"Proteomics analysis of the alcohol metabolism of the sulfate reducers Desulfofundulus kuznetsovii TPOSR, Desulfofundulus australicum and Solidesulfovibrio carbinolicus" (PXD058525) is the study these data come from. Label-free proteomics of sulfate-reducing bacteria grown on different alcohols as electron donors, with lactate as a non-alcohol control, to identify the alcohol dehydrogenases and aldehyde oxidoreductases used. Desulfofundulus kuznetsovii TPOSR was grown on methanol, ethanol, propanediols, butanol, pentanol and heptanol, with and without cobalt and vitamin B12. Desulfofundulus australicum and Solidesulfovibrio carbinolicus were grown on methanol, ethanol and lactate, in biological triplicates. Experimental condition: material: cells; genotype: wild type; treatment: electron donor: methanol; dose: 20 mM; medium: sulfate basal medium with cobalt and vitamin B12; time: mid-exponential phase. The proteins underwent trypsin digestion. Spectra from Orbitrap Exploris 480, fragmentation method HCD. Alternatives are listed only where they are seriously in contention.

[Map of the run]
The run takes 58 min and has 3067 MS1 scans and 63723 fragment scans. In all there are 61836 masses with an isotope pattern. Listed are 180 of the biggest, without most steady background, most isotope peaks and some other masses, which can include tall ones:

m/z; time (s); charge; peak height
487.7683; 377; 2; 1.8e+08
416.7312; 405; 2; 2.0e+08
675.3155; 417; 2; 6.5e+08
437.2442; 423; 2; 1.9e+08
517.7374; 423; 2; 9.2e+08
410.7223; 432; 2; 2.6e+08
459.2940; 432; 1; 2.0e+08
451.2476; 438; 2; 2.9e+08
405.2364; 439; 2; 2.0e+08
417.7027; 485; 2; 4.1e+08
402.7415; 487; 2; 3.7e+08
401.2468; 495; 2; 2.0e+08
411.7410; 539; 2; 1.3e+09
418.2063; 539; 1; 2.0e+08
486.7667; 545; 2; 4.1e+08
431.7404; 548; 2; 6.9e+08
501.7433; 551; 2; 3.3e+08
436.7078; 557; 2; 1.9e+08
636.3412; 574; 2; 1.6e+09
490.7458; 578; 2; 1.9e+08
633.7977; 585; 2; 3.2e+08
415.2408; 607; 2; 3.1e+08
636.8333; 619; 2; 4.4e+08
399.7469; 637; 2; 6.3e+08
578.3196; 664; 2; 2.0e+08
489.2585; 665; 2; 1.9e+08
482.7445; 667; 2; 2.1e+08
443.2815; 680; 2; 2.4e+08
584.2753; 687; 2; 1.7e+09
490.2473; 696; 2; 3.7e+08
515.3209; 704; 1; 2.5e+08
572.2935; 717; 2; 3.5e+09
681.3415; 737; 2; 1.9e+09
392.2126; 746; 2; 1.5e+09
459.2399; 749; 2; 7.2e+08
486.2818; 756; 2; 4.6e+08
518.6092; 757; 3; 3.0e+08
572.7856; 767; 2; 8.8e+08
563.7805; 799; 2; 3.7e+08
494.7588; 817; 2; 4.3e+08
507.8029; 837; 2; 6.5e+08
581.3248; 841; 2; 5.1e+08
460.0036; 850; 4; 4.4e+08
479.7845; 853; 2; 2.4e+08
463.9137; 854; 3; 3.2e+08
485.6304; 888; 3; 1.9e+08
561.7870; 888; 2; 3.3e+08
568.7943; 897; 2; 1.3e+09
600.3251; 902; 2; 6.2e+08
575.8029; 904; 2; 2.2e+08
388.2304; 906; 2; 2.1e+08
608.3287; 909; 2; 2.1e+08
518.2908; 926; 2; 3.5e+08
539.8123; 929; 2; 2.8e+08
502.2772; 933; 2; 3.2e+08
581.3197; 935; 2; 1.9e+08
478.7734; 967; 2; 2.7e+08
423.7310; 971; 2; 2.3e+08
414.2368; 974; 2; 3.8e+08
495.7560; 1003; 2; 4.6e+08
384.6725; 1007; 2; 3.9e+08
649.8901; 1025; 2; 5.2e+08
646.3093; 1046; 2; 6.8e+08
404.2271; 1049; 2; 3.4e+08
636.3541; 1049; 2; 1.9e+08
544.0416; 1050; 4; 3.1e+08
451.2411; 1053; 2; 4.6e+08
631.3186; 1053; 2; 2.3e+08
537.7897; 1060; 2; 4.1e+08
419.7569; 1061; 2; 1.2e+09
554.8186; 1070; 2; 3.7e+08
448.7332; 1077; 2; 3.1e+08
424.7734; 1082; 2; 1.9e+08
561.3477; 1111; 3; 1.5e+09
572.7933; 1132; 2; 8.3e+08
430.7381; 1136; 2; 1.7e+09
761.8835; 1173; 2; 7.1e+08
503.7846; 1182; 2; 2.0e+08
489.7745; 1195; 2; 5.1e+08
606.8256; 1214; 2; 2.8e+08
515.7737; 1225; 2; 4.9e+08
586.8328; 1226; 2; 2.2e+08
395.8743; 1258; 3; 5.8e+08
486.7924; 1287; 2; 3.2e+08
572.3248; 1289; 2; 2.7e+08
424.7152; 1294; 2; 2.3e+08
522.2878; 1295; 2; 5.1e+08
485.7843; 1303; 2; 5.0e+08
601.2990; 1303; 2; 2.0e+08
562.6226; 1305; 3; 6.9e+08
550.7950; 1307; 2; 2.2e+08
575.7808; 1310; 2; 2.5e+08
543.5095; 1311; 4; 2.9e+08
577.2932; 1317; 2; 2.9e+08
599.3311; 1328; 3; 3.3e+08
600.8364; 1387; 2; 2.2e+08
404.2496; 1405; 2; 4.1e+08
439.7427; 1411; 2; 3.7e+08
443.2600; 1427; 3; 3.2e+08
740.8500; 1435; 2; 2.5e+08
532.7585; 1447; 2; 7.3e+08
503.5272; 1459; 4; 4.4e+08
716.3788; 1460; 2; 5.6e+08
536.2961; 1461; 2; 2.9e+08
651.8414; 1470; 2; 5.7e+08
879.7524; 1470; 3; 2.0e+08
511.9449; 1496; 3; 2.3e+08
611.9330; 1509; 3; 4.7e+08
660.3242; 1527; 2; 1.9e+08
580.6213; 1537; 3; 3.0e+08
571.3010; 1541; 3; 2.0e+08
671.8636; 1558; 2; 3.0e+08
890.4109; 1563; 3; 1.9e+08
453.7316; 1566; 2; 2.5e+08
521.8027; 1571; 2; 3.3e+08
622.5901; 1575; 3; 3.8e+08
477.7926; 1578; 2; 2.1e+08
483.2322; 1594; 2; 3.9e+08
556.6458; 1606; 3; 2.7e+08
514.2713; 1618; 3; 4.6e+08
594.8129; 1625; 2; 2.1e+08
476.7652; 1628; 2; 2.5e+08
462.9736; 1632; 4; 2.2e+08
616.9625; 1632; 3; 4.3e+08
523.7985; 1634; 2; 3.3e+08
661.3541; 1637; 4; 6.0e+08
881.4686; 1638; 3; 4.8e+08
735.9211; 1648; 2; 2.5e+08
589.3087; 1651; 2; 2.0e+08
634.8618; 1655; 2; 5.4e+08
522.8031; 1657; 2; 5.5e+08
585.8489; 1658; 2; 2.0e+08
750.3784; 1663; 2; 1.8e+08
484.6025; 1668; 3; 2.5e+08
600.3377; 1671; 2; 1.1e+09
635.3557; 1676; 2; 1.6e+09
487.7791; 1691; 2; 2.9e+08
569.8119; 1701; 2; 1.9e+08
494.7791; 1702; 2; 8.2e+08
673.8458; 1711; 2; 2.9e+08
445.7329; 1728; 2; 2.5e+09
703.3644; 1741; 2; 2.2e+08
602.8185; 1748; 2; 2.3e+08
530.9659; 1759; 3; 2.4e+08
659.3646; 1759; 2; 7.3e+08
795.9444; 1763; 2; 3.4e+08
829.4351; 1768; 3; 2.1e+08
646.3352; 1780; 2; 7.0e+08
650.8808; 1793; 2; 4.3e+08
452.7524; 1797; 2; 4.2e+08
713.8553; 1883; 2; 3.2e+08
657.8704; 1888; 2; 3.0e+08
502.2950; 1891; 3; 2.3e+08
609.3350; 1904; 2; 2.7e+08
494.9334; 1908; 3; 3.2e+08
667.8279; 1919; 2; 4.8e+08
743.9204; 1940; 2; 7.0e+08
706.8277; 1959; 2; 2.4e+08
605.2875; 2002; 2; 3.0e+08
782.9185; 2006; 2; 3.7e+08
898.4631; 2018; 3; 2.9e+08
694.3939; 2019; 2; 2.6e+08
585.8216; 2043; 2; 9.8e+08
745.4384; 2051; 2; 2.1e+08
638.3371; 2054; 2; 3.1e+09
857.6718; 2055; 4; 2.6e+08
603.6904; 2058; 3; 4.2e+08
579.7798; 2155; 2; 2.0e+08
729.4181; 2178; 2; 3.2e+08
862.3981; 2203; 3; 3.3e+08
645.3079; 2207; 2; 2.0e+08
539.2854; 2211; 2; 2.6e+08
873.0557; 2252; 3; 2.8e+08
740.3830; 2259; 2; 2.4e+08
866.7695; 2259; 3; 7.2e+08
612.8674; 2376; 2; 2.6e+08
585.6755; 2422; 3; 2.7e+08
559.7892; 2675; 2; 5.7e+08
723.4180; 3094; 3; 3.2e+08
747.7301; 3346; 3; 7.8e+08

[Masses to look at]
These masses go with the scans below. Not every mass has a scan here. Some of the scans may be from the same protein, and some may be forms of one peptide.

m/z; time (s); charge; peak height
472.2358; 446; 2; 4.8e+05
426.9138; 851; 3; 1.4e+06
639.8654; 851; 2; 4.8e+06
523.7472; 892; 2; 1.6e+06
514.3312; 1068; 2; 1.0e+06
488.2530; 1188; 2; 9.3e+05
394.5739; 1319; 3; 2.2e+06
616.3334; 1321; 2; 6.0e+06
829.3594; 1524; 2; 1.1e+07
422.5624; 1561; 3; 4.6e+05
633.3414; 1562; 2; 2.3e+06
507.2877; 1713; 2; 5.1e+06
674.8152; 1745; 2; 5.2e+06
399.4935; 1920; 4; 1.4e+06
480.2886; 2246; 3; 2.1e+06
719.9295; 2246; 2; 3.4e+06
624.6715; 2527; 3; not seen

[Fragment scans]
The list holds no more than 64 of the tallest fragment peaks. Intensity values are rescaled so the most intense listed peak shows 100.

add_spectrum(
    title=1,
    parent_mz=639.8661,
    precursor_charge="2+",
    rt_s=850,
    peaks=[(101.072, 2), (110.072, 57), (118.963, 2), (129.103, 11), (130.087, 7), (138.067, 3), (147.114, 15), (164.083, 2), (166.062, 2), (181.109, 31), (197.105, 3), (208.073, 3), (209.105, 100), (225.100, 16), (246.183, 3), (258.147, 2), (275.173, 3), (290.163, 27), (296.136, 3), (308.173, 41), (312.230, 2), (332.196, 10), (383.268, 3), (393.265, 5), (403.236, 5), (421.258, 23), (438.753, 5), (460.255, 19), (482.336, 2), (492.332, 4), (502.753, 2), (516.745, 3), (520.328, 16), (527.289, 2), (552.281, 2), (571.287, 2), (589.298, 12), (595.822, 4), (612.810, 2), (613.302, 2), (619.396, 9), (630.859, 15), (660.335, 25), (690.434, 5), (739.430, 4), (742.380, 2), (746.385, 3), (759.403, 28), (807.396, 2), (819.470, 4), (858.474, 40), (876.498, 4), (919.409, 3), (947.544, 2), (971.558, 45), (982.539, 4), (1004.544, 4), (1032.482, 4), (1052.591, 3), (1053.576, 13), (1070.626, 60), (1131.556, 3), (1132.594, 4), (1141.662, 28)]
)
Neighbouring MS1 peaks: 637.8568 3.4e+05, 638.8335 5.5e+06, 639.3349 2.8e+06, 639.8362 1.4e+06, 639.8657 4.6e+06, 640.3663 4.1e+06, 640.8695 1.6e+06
Matched peaks:
101.07 → Imm-Q
110.07 → Imm-H
129.10 → y1-H2O
130.09 → y1-NH3
147.11 → y1
181.11 → a2
209.11 → b2
258.15 → y2-NH3
275.17 → y2
290.16 → b3-H2O
308.17 → b3
312.23 → internal VIV
332.20 → y3
383.27 → internal AVIV
393.27 → a4
403.24 → y4
421.26 → b4
438.75 → b9++
460.26 → y5
492.33 → a5
520.33 → b5
571.29 → y6-H2O
589.30 → y6
619.40 → b6
630.86 → parent-H2O++
660.34 → y7
690.43 → b7
742.38 → y8-NH3
759.40 → y8
819.47 → b8
858.47 → y9
876.50 → b9
947.54 → b10
971.56 → y10
1070.63 → y11
1141.66 → y12
Sequence: HAVIVVAEGAGQK
Match confidence: 0.99
Protein: Diphosphate--fructose-6-phosphate 1-phosphotransferase (C3Y92_15425, A0A4P6HPC6, Solidesulfovibrio carbinolicus)

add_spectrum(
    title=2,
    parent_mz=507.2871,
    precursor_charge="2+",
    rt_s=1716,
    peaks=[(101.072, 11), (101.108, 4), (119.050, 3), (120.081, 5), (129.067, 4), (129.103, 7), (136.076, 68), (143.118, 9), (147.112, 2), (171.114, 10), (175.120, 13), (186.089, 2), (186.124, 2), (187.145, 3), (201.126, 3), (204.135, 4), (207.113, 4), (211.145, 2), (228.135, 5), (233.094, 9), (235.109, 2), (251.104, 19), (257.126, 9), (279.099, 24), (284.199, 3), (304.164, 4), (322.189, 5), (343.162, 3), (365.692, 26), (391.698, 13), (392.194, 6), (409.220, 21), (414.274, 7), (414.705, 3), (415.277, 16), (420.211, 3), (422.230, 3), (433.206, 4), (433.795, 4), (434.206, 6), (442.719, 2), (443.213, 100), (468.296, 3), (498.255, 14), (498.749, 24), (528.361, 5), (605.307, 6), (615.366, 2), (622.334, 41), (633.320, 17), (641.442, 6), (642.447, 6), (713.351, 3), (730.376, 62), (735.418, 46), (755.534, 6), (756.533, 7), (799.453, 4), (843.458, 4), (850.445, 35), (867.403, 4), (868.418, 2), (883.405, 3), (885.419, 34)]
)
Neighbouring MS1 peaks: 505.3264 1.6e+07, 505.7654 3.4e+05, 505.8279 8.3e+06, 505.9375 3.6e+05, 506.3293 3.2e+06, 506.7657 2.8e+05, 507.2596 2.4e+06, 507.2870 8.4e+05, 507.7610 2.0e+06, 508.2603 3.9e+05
Matched peaks:
143.12 → a2
171.11 → b2
175.12 → y1
284.20 → b3
304.16 → y2
365.69 → y6++
422.23 → y7++
433.21 → y3
633.32 → y5
713.35 → y6-NH3
730.38 → y6
843.46 → y7
Sequence: GLLPSLEER
Match confidence: 0.99
Protein: Diphosphate--fructose-6-phosphate 1-phosphotransferase (C3Y92_15425, A0A4P6HPC6, Solidesulfovibrio carbinolicus)
Probable second peptide in the scan: YDLNVSFR/2 at m/z 507.26, with b2 279.10, y2 322.19, y3 409.22, y5 622.33, y6 735.42, y7 850.45

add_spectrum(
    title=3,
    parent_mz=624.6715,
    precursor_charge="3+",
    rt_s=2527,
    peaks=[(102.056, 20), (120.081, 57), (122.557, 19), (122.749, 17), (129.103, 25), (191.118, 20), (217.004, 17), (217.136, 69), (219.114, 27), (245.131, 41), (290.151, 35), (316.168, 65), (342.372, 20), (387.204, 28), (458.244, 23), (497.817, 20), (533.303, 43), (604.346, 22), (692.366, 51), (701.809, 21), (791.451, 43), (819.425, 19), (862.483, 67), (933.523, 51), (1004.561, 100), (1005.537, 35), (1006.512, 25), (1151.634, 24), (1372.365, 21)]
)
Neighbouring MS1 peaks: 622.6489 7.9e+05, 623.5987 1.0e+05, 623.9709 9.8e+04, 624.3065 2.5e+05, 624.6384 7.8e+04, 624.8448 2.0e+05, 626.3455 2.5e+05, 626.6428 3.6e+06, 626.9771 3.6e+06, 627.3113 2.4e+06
Matched peaks: -
Sequence: not identified

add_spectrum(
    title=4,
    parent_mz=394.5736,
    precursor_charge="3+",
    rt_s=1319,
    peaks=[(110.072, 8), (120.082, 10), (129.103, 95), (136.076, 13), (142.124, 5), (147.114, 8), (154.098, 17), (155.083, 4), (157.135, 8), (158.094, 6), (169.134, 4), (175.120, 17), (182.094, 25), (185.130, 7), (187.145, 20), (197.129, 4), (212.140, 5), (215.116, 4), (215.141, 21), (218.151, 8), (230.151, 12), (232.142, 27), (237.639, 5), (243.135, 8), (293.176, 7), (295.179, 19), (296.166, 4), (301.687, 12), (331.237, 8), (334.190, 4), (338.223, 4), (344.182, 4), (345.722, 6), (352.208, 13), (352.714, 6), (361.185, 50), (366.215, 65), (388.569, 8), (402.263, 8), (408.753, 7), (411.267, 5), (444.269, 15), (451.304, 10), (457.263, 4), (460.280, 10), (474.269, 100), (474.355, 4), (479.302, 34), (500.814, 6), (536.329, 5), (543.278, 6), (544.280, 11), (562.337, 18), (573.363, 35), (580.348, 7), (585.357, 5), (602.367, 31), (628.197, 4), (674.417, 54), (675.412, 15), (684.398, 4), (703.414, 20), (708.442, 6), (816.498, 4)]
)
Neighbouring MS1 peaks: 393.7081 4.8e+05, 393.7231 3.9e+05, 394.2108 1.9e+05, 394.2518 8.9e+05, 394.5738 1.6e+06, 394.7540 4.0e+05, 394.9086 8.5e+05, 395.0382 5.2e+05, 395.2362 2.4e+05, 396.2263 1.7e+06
Matched peaks: -
Sequence: not identified

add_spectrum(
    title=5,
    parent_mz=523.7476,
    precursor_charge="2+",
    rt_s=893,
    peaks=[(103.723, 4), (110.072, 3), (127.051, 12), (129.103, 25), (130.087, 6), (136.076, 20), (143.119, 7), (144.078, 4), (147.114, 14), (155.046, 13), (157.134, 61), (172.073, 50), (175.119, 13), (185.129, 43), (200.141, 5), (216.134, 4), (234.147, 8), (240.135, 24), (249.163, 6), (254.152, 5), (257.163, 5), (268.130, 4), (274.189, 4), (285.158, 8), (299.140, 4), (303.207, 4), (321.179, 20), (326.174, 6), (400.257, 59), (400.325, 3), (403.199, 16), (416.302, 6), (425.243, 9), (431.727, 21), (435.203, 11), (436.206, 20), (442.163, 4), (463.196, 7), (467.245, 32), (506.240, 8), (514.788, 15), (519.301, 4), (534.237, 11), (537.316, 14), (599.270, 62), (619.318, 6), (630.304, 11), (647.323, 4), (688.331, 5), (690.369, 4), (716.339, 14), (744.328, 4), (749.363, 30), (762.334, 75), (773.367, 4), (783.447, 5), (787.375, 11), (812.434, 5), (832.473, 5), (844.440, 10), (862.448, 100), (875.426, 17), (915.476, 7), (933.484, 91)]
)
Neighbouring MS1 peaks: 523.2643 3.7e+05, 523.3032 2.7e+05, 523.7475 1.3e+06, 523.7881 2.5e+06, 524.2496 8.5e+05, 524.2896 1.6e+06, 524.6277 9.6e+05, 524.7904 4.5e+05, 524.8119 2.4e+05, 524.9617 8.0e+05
Matched peaks:
129.10 → y1-H2O
130.09 → y1-NH3
136.08 → Imm-Y
144.08 → a2
147.11 → y1
155.05 → b2-NH3
172.07 → b2
216.13 → y2-H2O
234.15 → y2
257.16 → a3
268.13 → b3-NH3
285.16 → b3
321.18 → y3
436.21 → y4
442.16 → internal YYD
599.27 → y5
744.33 → y6-H2O
762.33 → y6
875.43 → y7
Sequence: GNIYYDSSK
Match confidence: 0.99
Protein: Diphosphate--fructose-6-phosphate 1-phosphotransferase (C3Y92_15425, A0A4P6HPC6, Solidesulfovibrio carbinolicus)

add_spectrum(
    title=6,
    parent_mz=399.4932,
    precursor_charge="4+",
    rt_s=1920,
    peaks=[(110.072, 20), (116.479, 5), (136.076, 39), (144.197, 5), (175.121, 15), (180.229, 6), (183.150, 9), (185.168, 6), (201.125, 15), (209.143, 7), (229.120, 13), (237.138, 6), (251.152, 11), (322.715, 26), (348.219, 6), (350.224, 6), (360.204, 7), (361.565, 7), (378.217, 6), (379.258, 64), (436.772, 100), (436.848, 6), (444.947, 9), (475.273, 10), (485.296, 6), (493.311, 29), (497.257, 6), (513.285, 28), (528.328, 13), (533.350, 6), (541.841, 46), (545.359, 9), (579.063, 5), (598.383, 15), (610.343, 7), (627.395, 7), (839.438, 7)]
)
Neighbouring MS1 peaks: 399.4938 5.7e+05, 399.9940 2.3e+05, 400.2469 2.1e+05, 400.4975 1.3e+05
Matched peaks:
110.07 → Imm-H
136.08 → Imm-Y
175.12 → y1
201.13 → internal VT
209.14 → internal VH-CO
229.12 → internal LD
237.14 → internal VH
251.15 → internal HL
322.72 → y5++
361.57 → y9+++
379.26 → y6++
436.77 → y7++
444.95 → y11+++
493.31 → y8++
513.29 → b4
528.33 → y4-NH3
541.84 → y9++
545.36 → y4
598.38 → y10++
610.34 → b5
627.40 → y5-NH3
Sequence: YVHLPLDLVTLRR
Match confidence: 0.99
Protein: Diphosphate--fructose-6-phosphate 1-phosphotransferase (C3Y92_15425, A0A4P6HPC6, Solidesulfovibrio carbinolicus)

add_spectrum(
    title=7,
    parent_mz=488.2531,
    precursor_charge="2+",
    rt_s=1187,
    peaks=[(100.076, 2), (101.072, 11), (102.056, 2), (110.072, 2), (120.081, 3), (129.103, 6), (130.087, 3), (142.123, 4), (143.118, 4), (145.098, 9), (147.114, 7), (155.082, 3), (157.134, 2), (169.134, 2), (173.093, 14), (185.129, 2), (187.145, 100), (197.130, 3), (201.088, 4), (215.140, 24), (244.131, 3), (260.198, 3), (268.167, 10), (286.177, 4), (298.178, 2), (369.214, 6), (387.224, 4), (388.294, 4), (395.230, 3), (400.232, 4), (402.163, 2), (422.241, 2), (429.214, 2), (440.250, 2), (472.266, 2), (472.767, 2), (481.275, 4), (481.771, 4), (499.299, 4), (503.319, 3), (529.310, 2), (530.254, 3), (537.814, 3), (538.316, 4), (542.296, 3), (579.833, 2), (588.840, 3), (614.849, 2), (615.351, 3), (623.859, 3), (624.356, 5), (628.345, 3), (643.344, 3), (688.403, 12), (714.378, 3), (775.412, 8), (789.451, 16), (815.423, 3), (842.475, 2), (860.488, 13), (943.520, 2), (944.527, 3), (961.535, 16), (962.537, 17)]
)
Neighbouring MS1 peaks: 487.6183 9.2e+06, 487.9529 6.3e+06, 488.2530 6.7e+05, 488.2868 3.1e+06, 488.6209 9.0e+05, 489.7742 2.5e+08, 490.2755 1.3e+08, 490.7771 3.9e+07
Matched peaks:
102.06 → Imm-E
120.08 → Imm-F
173.09 → a2
201.09 → b2
400.23 → y4
499.30 → y5
628.35 → y6
775.41 → y7
Sequence: AEFEVAGPR
Match confidence: 0.90
Protein: Diphosphate--fructose-6-phosphate 1-phosphotransferase (C3Y92_15425, A0A4P6HPC6, Solidesulfovibrio carbinolicus)
Probable second peptide in the scan: TLATLTATGQDKIK/3 at m/z 487.62, with y1 147.11, b2 215.14, y2 260.20, b3 286.18, b4 387.22, y3 388.29, y4 503.32, y6 688.40, y7 789.45, y8 860.49, y9 961.54

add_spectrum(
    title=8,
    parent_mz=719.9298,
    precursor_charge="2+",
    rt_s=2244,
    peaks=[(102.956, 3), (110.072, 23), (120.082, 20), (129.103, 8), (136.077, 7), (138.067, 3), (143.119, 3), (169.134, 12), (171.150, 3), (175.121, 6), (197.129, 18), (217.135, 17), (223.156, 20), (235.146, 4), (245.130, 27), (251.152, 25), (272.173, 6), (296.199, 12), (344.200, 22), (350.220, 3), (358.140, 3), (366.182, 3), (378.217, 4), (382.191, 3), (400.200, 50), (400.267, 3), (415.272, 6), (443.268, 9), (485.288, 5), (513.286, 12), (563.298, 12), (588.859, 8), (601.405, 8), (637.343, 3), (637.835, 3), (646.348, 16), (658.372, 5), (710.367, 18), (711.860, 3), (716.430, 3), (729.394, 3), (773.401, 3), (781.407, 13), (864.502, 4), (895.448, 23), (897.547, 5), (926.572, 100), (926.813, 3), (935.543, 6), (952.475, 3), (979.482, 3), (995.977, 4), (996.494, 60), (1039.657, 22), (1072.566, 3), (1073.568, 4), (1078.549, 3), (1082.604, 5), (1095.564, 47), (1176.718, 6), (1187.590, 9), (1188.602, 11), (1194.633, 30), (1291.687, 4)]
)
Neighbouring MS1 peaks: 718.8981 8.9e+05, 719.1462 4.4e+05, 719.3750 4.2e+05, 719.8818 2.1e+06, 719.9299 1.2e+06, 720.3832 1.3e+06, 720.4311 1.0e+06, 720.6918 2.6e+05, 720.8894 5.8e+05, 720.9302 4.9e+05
Matched peaks:
110.07 → Imm-H
136.08 → Imm-Y
175.12 → y1
235.15 → a2
245.13 → b2-H2O
350.22 → internal VHL
382.19 → b3-H2O
400.20 → b3
485.29 → a4
513.29 → b4
588.86 → y10++
601.41 → y5
716.43 → y6
926.57 → y8
1039.66 → y9
1176.72 → y10
Sequence: YVHLPLDLVTLR
Match confidence: 0.99
Protein: Diphosphate--fructose-6-phosphate 1-phosphotransferase (C3Y92_15425, A0A4P6HPC6, Solidesulfovibrio carbinolicus)
Probable second peptide in the scan: FPVVTNAFGSFPR/2 at m/z 719.88, with y2 272.17, b3 344.20, b4 443.27, y5 563.30, y6 710.37, b7 729.39, y7 781.41, y8 895.45, y9 996.49, y10 1095.56, y11 1194.63, y12 1291.69

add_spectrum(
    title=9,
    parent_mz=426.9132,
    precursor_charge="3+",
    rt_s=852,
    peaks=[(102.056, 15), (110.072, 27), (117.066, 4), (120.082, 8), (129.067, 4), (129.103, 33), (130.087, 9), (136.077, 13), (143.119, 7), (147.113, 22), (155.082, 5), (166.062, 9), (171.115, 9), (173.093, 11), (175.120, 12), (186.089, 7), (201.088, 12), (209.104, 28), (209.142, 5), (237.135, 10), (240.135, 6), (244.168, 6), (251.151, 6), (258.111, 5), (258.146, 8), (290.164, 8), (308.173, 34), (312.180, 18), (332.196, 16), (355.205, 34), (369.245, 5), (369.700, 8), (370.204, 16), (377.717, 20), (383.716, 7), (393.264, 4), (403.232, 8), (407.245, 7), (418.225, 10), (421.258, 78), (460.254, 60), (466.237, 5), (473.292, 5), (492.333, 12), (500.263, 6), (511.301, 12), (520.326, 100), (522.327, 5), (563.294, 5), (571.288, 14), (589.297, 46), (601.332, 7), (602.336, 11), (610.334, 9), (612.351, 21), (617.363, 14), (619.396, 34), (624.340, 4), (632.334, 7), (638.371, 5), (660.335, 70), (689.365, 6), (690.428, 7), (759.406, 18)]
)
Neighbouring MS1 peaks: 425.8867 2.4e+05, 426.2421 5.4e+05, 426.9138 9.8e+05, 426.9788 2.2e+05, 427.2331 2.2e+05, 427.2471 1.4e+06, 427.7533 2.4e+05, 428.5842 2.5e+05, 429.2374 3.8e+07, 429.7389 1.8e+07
The same neutral mass as scan 1, at another charge and at about the same time. The peaks in common include that scan's b7, y1, y3, y4, y5, y6, y7 and y8.
Matched peaks:
102.06 → Imm-E
110.07 → Imm-H
129.07 → internal GA
129.10 → y1-H2O
130.09 → y1-NH3
143.12 → internal AV-CO
147.11 → y1
171.12 → internal AV
173.09 → internal AE-CO
186.09 → internal GQ
201.09 → internal AE
209.10 → b2
258.11 → internal AEG
258.15 → y2-NH3
290.16 → b3-H2O
308.17 → b3
332.20 → y3
393.26 → a4
403.23 → y4
421.26 → b4
460.25 → y5
492.33 → a5
520.33 → b5
571.29 → y6-H2O
589.30 → y6
619.40 → b6
660.34 → y7
690.43 → b7
759.41 → y8
Sequence: HAVIVVAEGAGQK
Match confidence: 0.99
Protein: Diphosphate--fructose-6-phosphate 1-phosphotransferase (C3Y92_15425, A0A4P6HPC6, Solidesulfovibrio carbinolicus)

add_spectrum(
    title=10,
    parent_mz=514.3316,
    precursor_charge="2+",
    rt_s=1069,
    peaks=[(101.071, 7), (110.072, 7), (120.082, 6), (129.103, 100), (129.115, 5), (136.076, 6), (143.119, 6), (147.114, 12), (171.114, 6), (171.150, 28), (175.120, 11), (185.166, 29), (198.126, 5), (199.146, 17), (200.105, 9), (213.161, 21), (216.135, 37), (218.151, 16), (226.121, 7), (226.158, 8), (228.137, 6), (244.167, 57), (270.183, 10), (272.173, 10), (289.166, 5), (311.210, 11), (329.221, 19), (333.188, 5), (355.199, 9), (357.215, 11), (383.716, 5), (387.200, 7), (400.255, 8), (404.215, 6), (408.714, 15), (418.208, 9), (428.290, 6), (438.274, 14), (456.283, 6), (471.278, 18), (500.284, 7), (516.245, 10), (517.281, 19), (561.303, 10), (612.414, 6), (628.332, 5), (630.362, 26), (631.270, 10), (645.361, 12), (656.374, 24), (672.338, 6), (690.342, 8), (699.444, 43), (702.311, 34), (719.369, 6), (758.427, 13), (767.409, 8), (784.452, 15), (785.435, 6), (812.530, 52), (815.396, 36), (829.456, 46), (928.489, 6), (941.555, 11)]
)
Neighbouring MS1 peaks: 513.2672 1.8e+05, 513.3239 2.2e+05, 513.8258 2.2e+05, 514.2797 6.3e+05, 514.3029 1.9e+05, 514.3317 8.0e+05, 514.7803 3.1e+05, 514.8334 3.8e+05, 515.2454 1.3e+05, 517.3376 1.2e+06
Matched peaks:
129.10 → y1-H2O
147.11 → y1
198.13 → b2-H2O
216.14 → b2
226.16 → y2-H2O
244.17 → y2
311.21 → b3-H2O
329.22 → b3
357.22 → internal SVIG
400.26 → y4
428.29 → internal KISV
612.41 → y6
699.44 → y7
812.53 → y8
Sequence: SKISVIGVPK
Match confidence: 0.99
Protein: Diphosphate--fructose-6-phosphate 1-phosphotransferase (C3Y92_15425, A0A4P6HPC6, Solidesulfovibrio carbinolicus)
Probable second peptide in the scan: VVAQLVEGGR/2 at m/z 514.31, with y1 175.12, b2 199.15, b3 270.18, y3 289.17, y4 418.21, y6 630.36, y8 829.46

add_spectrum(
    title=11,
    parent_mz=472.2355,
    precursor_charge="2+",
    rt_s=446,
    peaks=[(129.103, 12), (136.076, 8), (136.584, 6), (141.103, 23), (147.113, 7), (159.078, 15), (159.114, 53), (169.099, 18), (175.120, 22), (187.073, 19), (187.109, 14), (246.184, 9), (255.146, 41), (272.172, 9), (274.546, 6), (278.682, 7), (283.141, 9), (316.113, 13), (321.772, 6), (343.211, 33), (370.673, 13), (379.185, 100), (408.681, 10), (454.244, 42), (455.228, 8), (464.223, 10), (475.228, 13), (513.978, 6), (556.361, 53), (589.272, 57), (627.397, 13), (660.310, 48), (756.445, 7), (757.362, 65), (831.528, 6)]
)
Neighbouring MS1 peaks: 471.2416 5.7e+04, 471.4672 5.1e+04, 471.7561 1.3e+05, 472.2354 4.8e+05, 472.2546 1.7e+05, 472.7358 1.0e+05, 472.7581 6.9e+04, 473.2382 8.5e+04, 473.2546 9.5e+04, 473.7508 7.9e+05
Matched peaks:
159.11 → a2
169.10 → b2-H2O
175.12 → y1
187.11 → b2
283.14 → internal PAN
370.67 → y7-NH3++
379.19 → y7++
475.23 → y4
589.27 → y5
660.31 → y6
757.36 → y7
Sequence: SVPANANDR
Match confidence: 0.99
Protein: Diphosphate--fructose-6-phosphate 1-phosphotransferase (C3Y92_15425, A0A4P6HPC6, Solidesulfovibrio carbinolicus)

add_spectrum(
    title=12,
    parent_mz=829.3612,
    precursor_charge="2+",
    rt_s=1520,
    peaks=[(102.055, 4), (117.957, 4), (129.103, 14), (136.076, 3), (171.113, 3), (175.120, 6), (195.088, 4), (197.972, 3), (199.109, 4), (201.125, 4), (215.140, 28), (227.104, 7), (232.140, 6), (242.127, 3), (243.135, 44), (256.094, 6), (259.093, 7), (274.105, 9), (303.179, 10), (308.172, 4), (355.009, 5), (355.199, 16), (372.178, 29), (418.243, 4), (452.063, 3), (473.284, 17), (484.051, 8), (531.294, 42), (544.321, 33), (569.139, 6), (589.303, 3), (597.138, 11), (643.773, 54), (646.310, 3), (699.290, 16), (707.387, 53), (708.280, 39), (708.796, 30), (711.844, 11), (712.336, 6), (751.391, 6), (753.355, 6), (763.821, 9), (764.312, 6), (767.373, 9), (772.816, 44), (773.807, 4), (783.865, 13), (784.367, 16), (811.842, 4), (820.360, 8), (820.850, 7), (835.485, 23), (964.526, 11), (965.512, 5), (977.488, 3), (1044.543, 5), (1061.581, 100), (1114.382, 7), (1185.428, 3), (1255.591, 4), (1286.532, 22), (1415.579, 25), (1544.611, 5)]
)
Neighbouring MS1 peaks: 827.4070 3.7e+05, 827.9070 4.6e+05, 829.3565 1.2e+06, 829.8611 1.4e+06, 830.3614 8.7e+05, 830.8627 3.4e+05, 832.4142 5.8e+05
Matched peaks: -
Sequence: no peptide assigned

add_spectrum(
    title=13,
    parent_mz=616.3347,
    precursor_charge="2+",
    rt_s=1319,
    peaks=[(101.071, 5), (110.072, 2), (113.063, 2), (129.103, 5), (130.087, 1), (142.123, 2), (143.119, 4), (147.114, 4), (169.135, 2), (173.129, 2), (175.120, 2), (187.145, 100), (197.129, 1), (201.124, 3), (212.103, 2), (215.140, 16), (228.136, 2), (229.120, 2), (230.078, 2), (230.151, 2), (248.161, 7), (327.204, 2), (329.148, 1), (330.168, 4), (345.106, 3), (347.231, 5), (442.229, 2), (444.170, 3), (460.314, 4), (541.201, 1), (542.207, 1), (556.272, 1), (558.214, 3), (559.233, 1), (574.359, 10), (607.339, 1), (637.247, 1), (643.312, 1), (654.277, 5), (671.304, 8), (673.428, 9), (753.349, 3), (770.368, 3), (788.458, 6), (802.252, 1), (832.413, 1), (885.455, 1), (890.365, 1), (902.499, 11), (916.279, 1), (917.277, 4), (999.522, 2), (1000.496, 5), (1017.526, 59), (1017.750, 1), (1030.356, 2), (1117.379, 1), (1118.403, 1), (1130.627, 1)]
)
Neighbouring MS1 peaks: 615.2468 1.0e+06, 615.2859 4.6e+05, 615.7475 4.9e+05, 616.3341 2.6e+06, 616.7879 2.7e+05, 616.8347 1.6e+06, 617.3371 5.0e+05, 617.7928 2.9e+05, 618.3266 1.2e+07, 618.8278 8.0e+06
Matched peaks:
129.10 → y1-H2O
130.09 → y1-NH3
147.11 → y1
173.13 → internal VT-CO
187.15 → a2
197.13 → b2-H2O
201.12 → internal VT
215.14 → b2
228.14 → internal NL
229.12 → internal ID
230.08 → internal DN
230.15 → y2-H2O
248.16 → y2
327.20 → internal VNL
329.15 → internal NDV
330.17 → b3
345.11 → internal DND
347.23 → y3
442.23 → internal DVNL
460.31 → y4
542.21 → b5-NH3
574.36 → y5
673.43 → y6
788.46 → y7
902.50 → y8
999.52 → y9-H2O
1000.50 → y9-NH3
1017.53 → y9
Sequence: TIDNDVNLVTK
Match confidence: 0.99
Protein: Diphosphate--fructose-6-phosphate 1-phosphotransferase (C3Y92_15425, A0A4P6HPC6, Solidesulfovibrio carbinolicus)

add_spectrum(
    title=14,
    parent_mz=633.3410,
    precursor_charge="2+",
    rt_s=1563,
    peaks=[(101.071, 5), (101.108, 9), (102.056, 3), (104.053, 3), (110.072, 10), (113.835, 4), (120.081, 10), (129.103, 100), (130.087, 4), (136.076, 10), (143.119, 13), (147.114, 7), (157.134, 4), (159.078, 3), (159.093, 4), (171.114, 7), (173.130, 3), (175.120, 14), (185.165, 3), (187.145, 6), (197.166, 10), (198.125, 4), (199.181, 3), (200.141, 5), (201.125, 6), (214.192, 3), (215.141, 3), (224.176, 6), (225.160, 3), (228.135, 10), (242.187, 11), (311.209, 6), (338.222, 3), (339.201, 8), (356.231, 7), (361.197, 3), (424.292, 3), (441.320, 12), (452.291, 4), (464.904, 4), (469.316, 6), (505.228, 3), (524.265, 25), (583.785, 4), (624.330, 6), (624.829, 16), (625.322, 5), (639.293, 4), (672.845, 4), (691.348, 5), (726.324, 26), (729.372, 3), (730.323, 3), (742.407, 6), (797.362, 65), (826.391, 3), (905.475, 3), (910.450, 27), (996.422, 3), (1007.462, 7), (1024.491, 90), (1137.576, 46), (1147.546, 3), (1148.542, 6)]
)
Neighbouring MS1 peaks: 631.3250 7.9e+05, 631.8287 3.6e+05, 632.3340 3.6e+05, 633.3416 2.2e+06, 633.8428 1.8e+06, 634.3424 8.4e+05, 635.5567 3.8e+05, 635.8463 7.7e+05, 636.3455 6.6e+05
Matched peaks:
101.11 → a1
136.08 → Imm-Y
159.08 → internal AS
159.09 → Imm-W
175.12 → y1
200.14 → internal LN-CO
214.19 → a2
224.18 → b2-H2O
225.16 → b2-NH3
228.14 → internal LN
242.19 → b2
338.22 → b3-H2O
339.20 → b3-NH3
356.23 → b3
361.20 → y2
441.32 → a4
452.29 → b4-NH3
469.32 → b4
524.27 → y3
624.33 → parent-H2O++
624.83 → parent-NH3++
639.29 → y4
726.32 → y5
742.41 → b7
797.36 → y6
905.48 → b8
910.45 → y7
1007.46 → y8-NH3
1024.49 → y8
1137.58 → y9
Sequence: KLNIASDYWR
Match confidence: 0.99
Protein: Diphosphate--fructose-6-phosphate 1-phosphotransferase (C3Y92_15425, A0A4P6HPC6, Solidesulfovibrio carbinolicus)

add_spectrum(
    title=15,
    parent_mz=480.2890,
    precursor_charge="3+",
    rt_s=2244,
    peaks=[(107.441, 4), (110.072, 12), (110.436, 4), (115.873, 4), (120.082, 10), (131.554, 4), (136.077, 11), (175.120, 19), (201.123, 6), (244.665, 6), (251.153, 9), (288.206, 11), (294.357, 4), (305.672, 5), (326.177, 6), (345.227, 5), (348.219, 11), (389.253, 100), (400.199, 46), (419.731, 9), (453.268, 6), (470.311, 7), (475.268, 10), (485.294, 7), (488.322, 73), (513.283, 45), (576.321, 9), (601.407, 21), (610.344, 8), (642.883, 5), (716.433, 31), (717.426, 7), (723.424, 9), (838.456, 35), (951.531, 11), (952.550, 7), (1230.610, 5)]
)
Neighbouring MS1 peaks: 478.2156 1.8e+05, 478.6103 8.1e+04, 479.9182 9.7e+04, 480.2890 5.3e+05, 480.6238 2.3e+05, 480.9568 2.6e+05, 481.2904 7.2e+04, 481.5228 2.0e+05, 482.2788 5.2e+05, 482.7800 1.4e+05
The same neutral mass as scan 8, in a different charge state and at about the same time. Recurring here: that scan's b3, b4, y1, y5 and y6.
Matched peaks:
110.07 → Imm-H
136.08 → Imm-Y
175.12 → y1
201.12 → internal VT
244.67 → y4++
251.15 → internal HL
288.21 → y2
305.67 → b5++
389.25 → y3
400.20 → b3
419.73 → b7++
470.31 → y4-H2O
485.29 → a4
488.32 → y4
513.28 → b4
576.32 → b10++
601.41 → y5
610.34 → b5
716.43 → y6
723.42 → b6
838.46 → b7
951.53 → b8
Sequence: YVHLPLDLVTLR
Match confidence: 0.99
Protein: Diphosphate--fructose-6-phosphate 1-phosphotransferase (C3Y92_15425, A0A4P6HPC6, Solidesulfovibrio carbinolicus)

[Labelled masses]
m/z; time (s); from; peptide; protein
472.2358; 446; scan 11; SVPANANDR; Diphosphate--fructose-6-phosphate 1-phosphotransferase (A0A4P6HPC6)
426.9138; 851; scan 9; HAVIVVAEGAGQK; Diphosphate--fructose-6-phosphate 1-phosphotransferase (A0A4P6HPC6)
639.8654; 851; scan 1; HAVIVVAEGAGQK; Diphosphate--fructose-6-phosphate 1-phosphotransferase (A0A4P6HPC6)
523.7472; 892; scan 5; GNIYYDSSK; Diphosphate--fructose-6-phosphate 1-phosphotransferase (A0A4P6HPC6)
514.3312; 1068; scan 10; SKISVIGVPK; Diphosphate--fructose-6-phosphate 1-phosphotransferase (A0A4P6HPC6)
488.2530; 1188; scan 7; AEFEVAGPR; Diphosphate--fructose-6-phosphate 1-phosphotransferase (A0A4P6HPC6)
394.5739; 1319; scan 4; no label; -
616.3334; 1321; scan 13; TIDNDVNLVTK; Diphosphate--fructose-6-phosphate 1-phosphotransferase (A0A4P6HPC6)
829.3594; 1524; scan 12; no label; -
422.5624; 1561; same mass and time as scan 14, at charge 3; KLNIASDYWR; Diphosphate--fructose-6-phosphate 1-phosphotransferase (A0A4P6HPC6)
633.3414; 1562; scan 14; KLNIASDYWR; Diphosphate--fructose-6-phosphate 1-phosphotransferase (A0A4P6HPC6)
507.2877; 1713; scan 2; GLLPSLEER; Diphosphate--fructose-6-phosphate 1-phosphotransferase (A0A4P6HPC6)
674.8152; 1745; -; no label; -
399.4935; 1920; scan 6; YVHLPLDLVTLRR; Diphosphate--fructose-6-phosphate 1-phosphotransferase (A0A4P6HPC6)
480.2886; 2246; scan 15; YVHLPLDLVTLR; Diphosphate--fructose-6-phosphate 1-phosphotransferase (A0A4P6HPC6)
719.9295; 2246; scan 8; YVHLPLDLVTLR; Diphosphate--fructose-6-phosphate 1-phosphotransferase (A0A4P6HPC6)
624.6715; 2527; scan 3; no label; -

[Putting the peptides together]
- Scans 1, 2, 5, 6, 7, 8, 9, 10, 11, 13, 14 and 15: 10 peptides of Diphosphate--fructose-6-phosphate 1-phosphotransferase (C3Y92_15425, A0A4P6HPC6, Solidesulfovibrio carbinolicus). These scans cover residues 56-73, 193-213, 283-291, 297-309, 360-368, 398-410 and 412-421 of its 445 residues.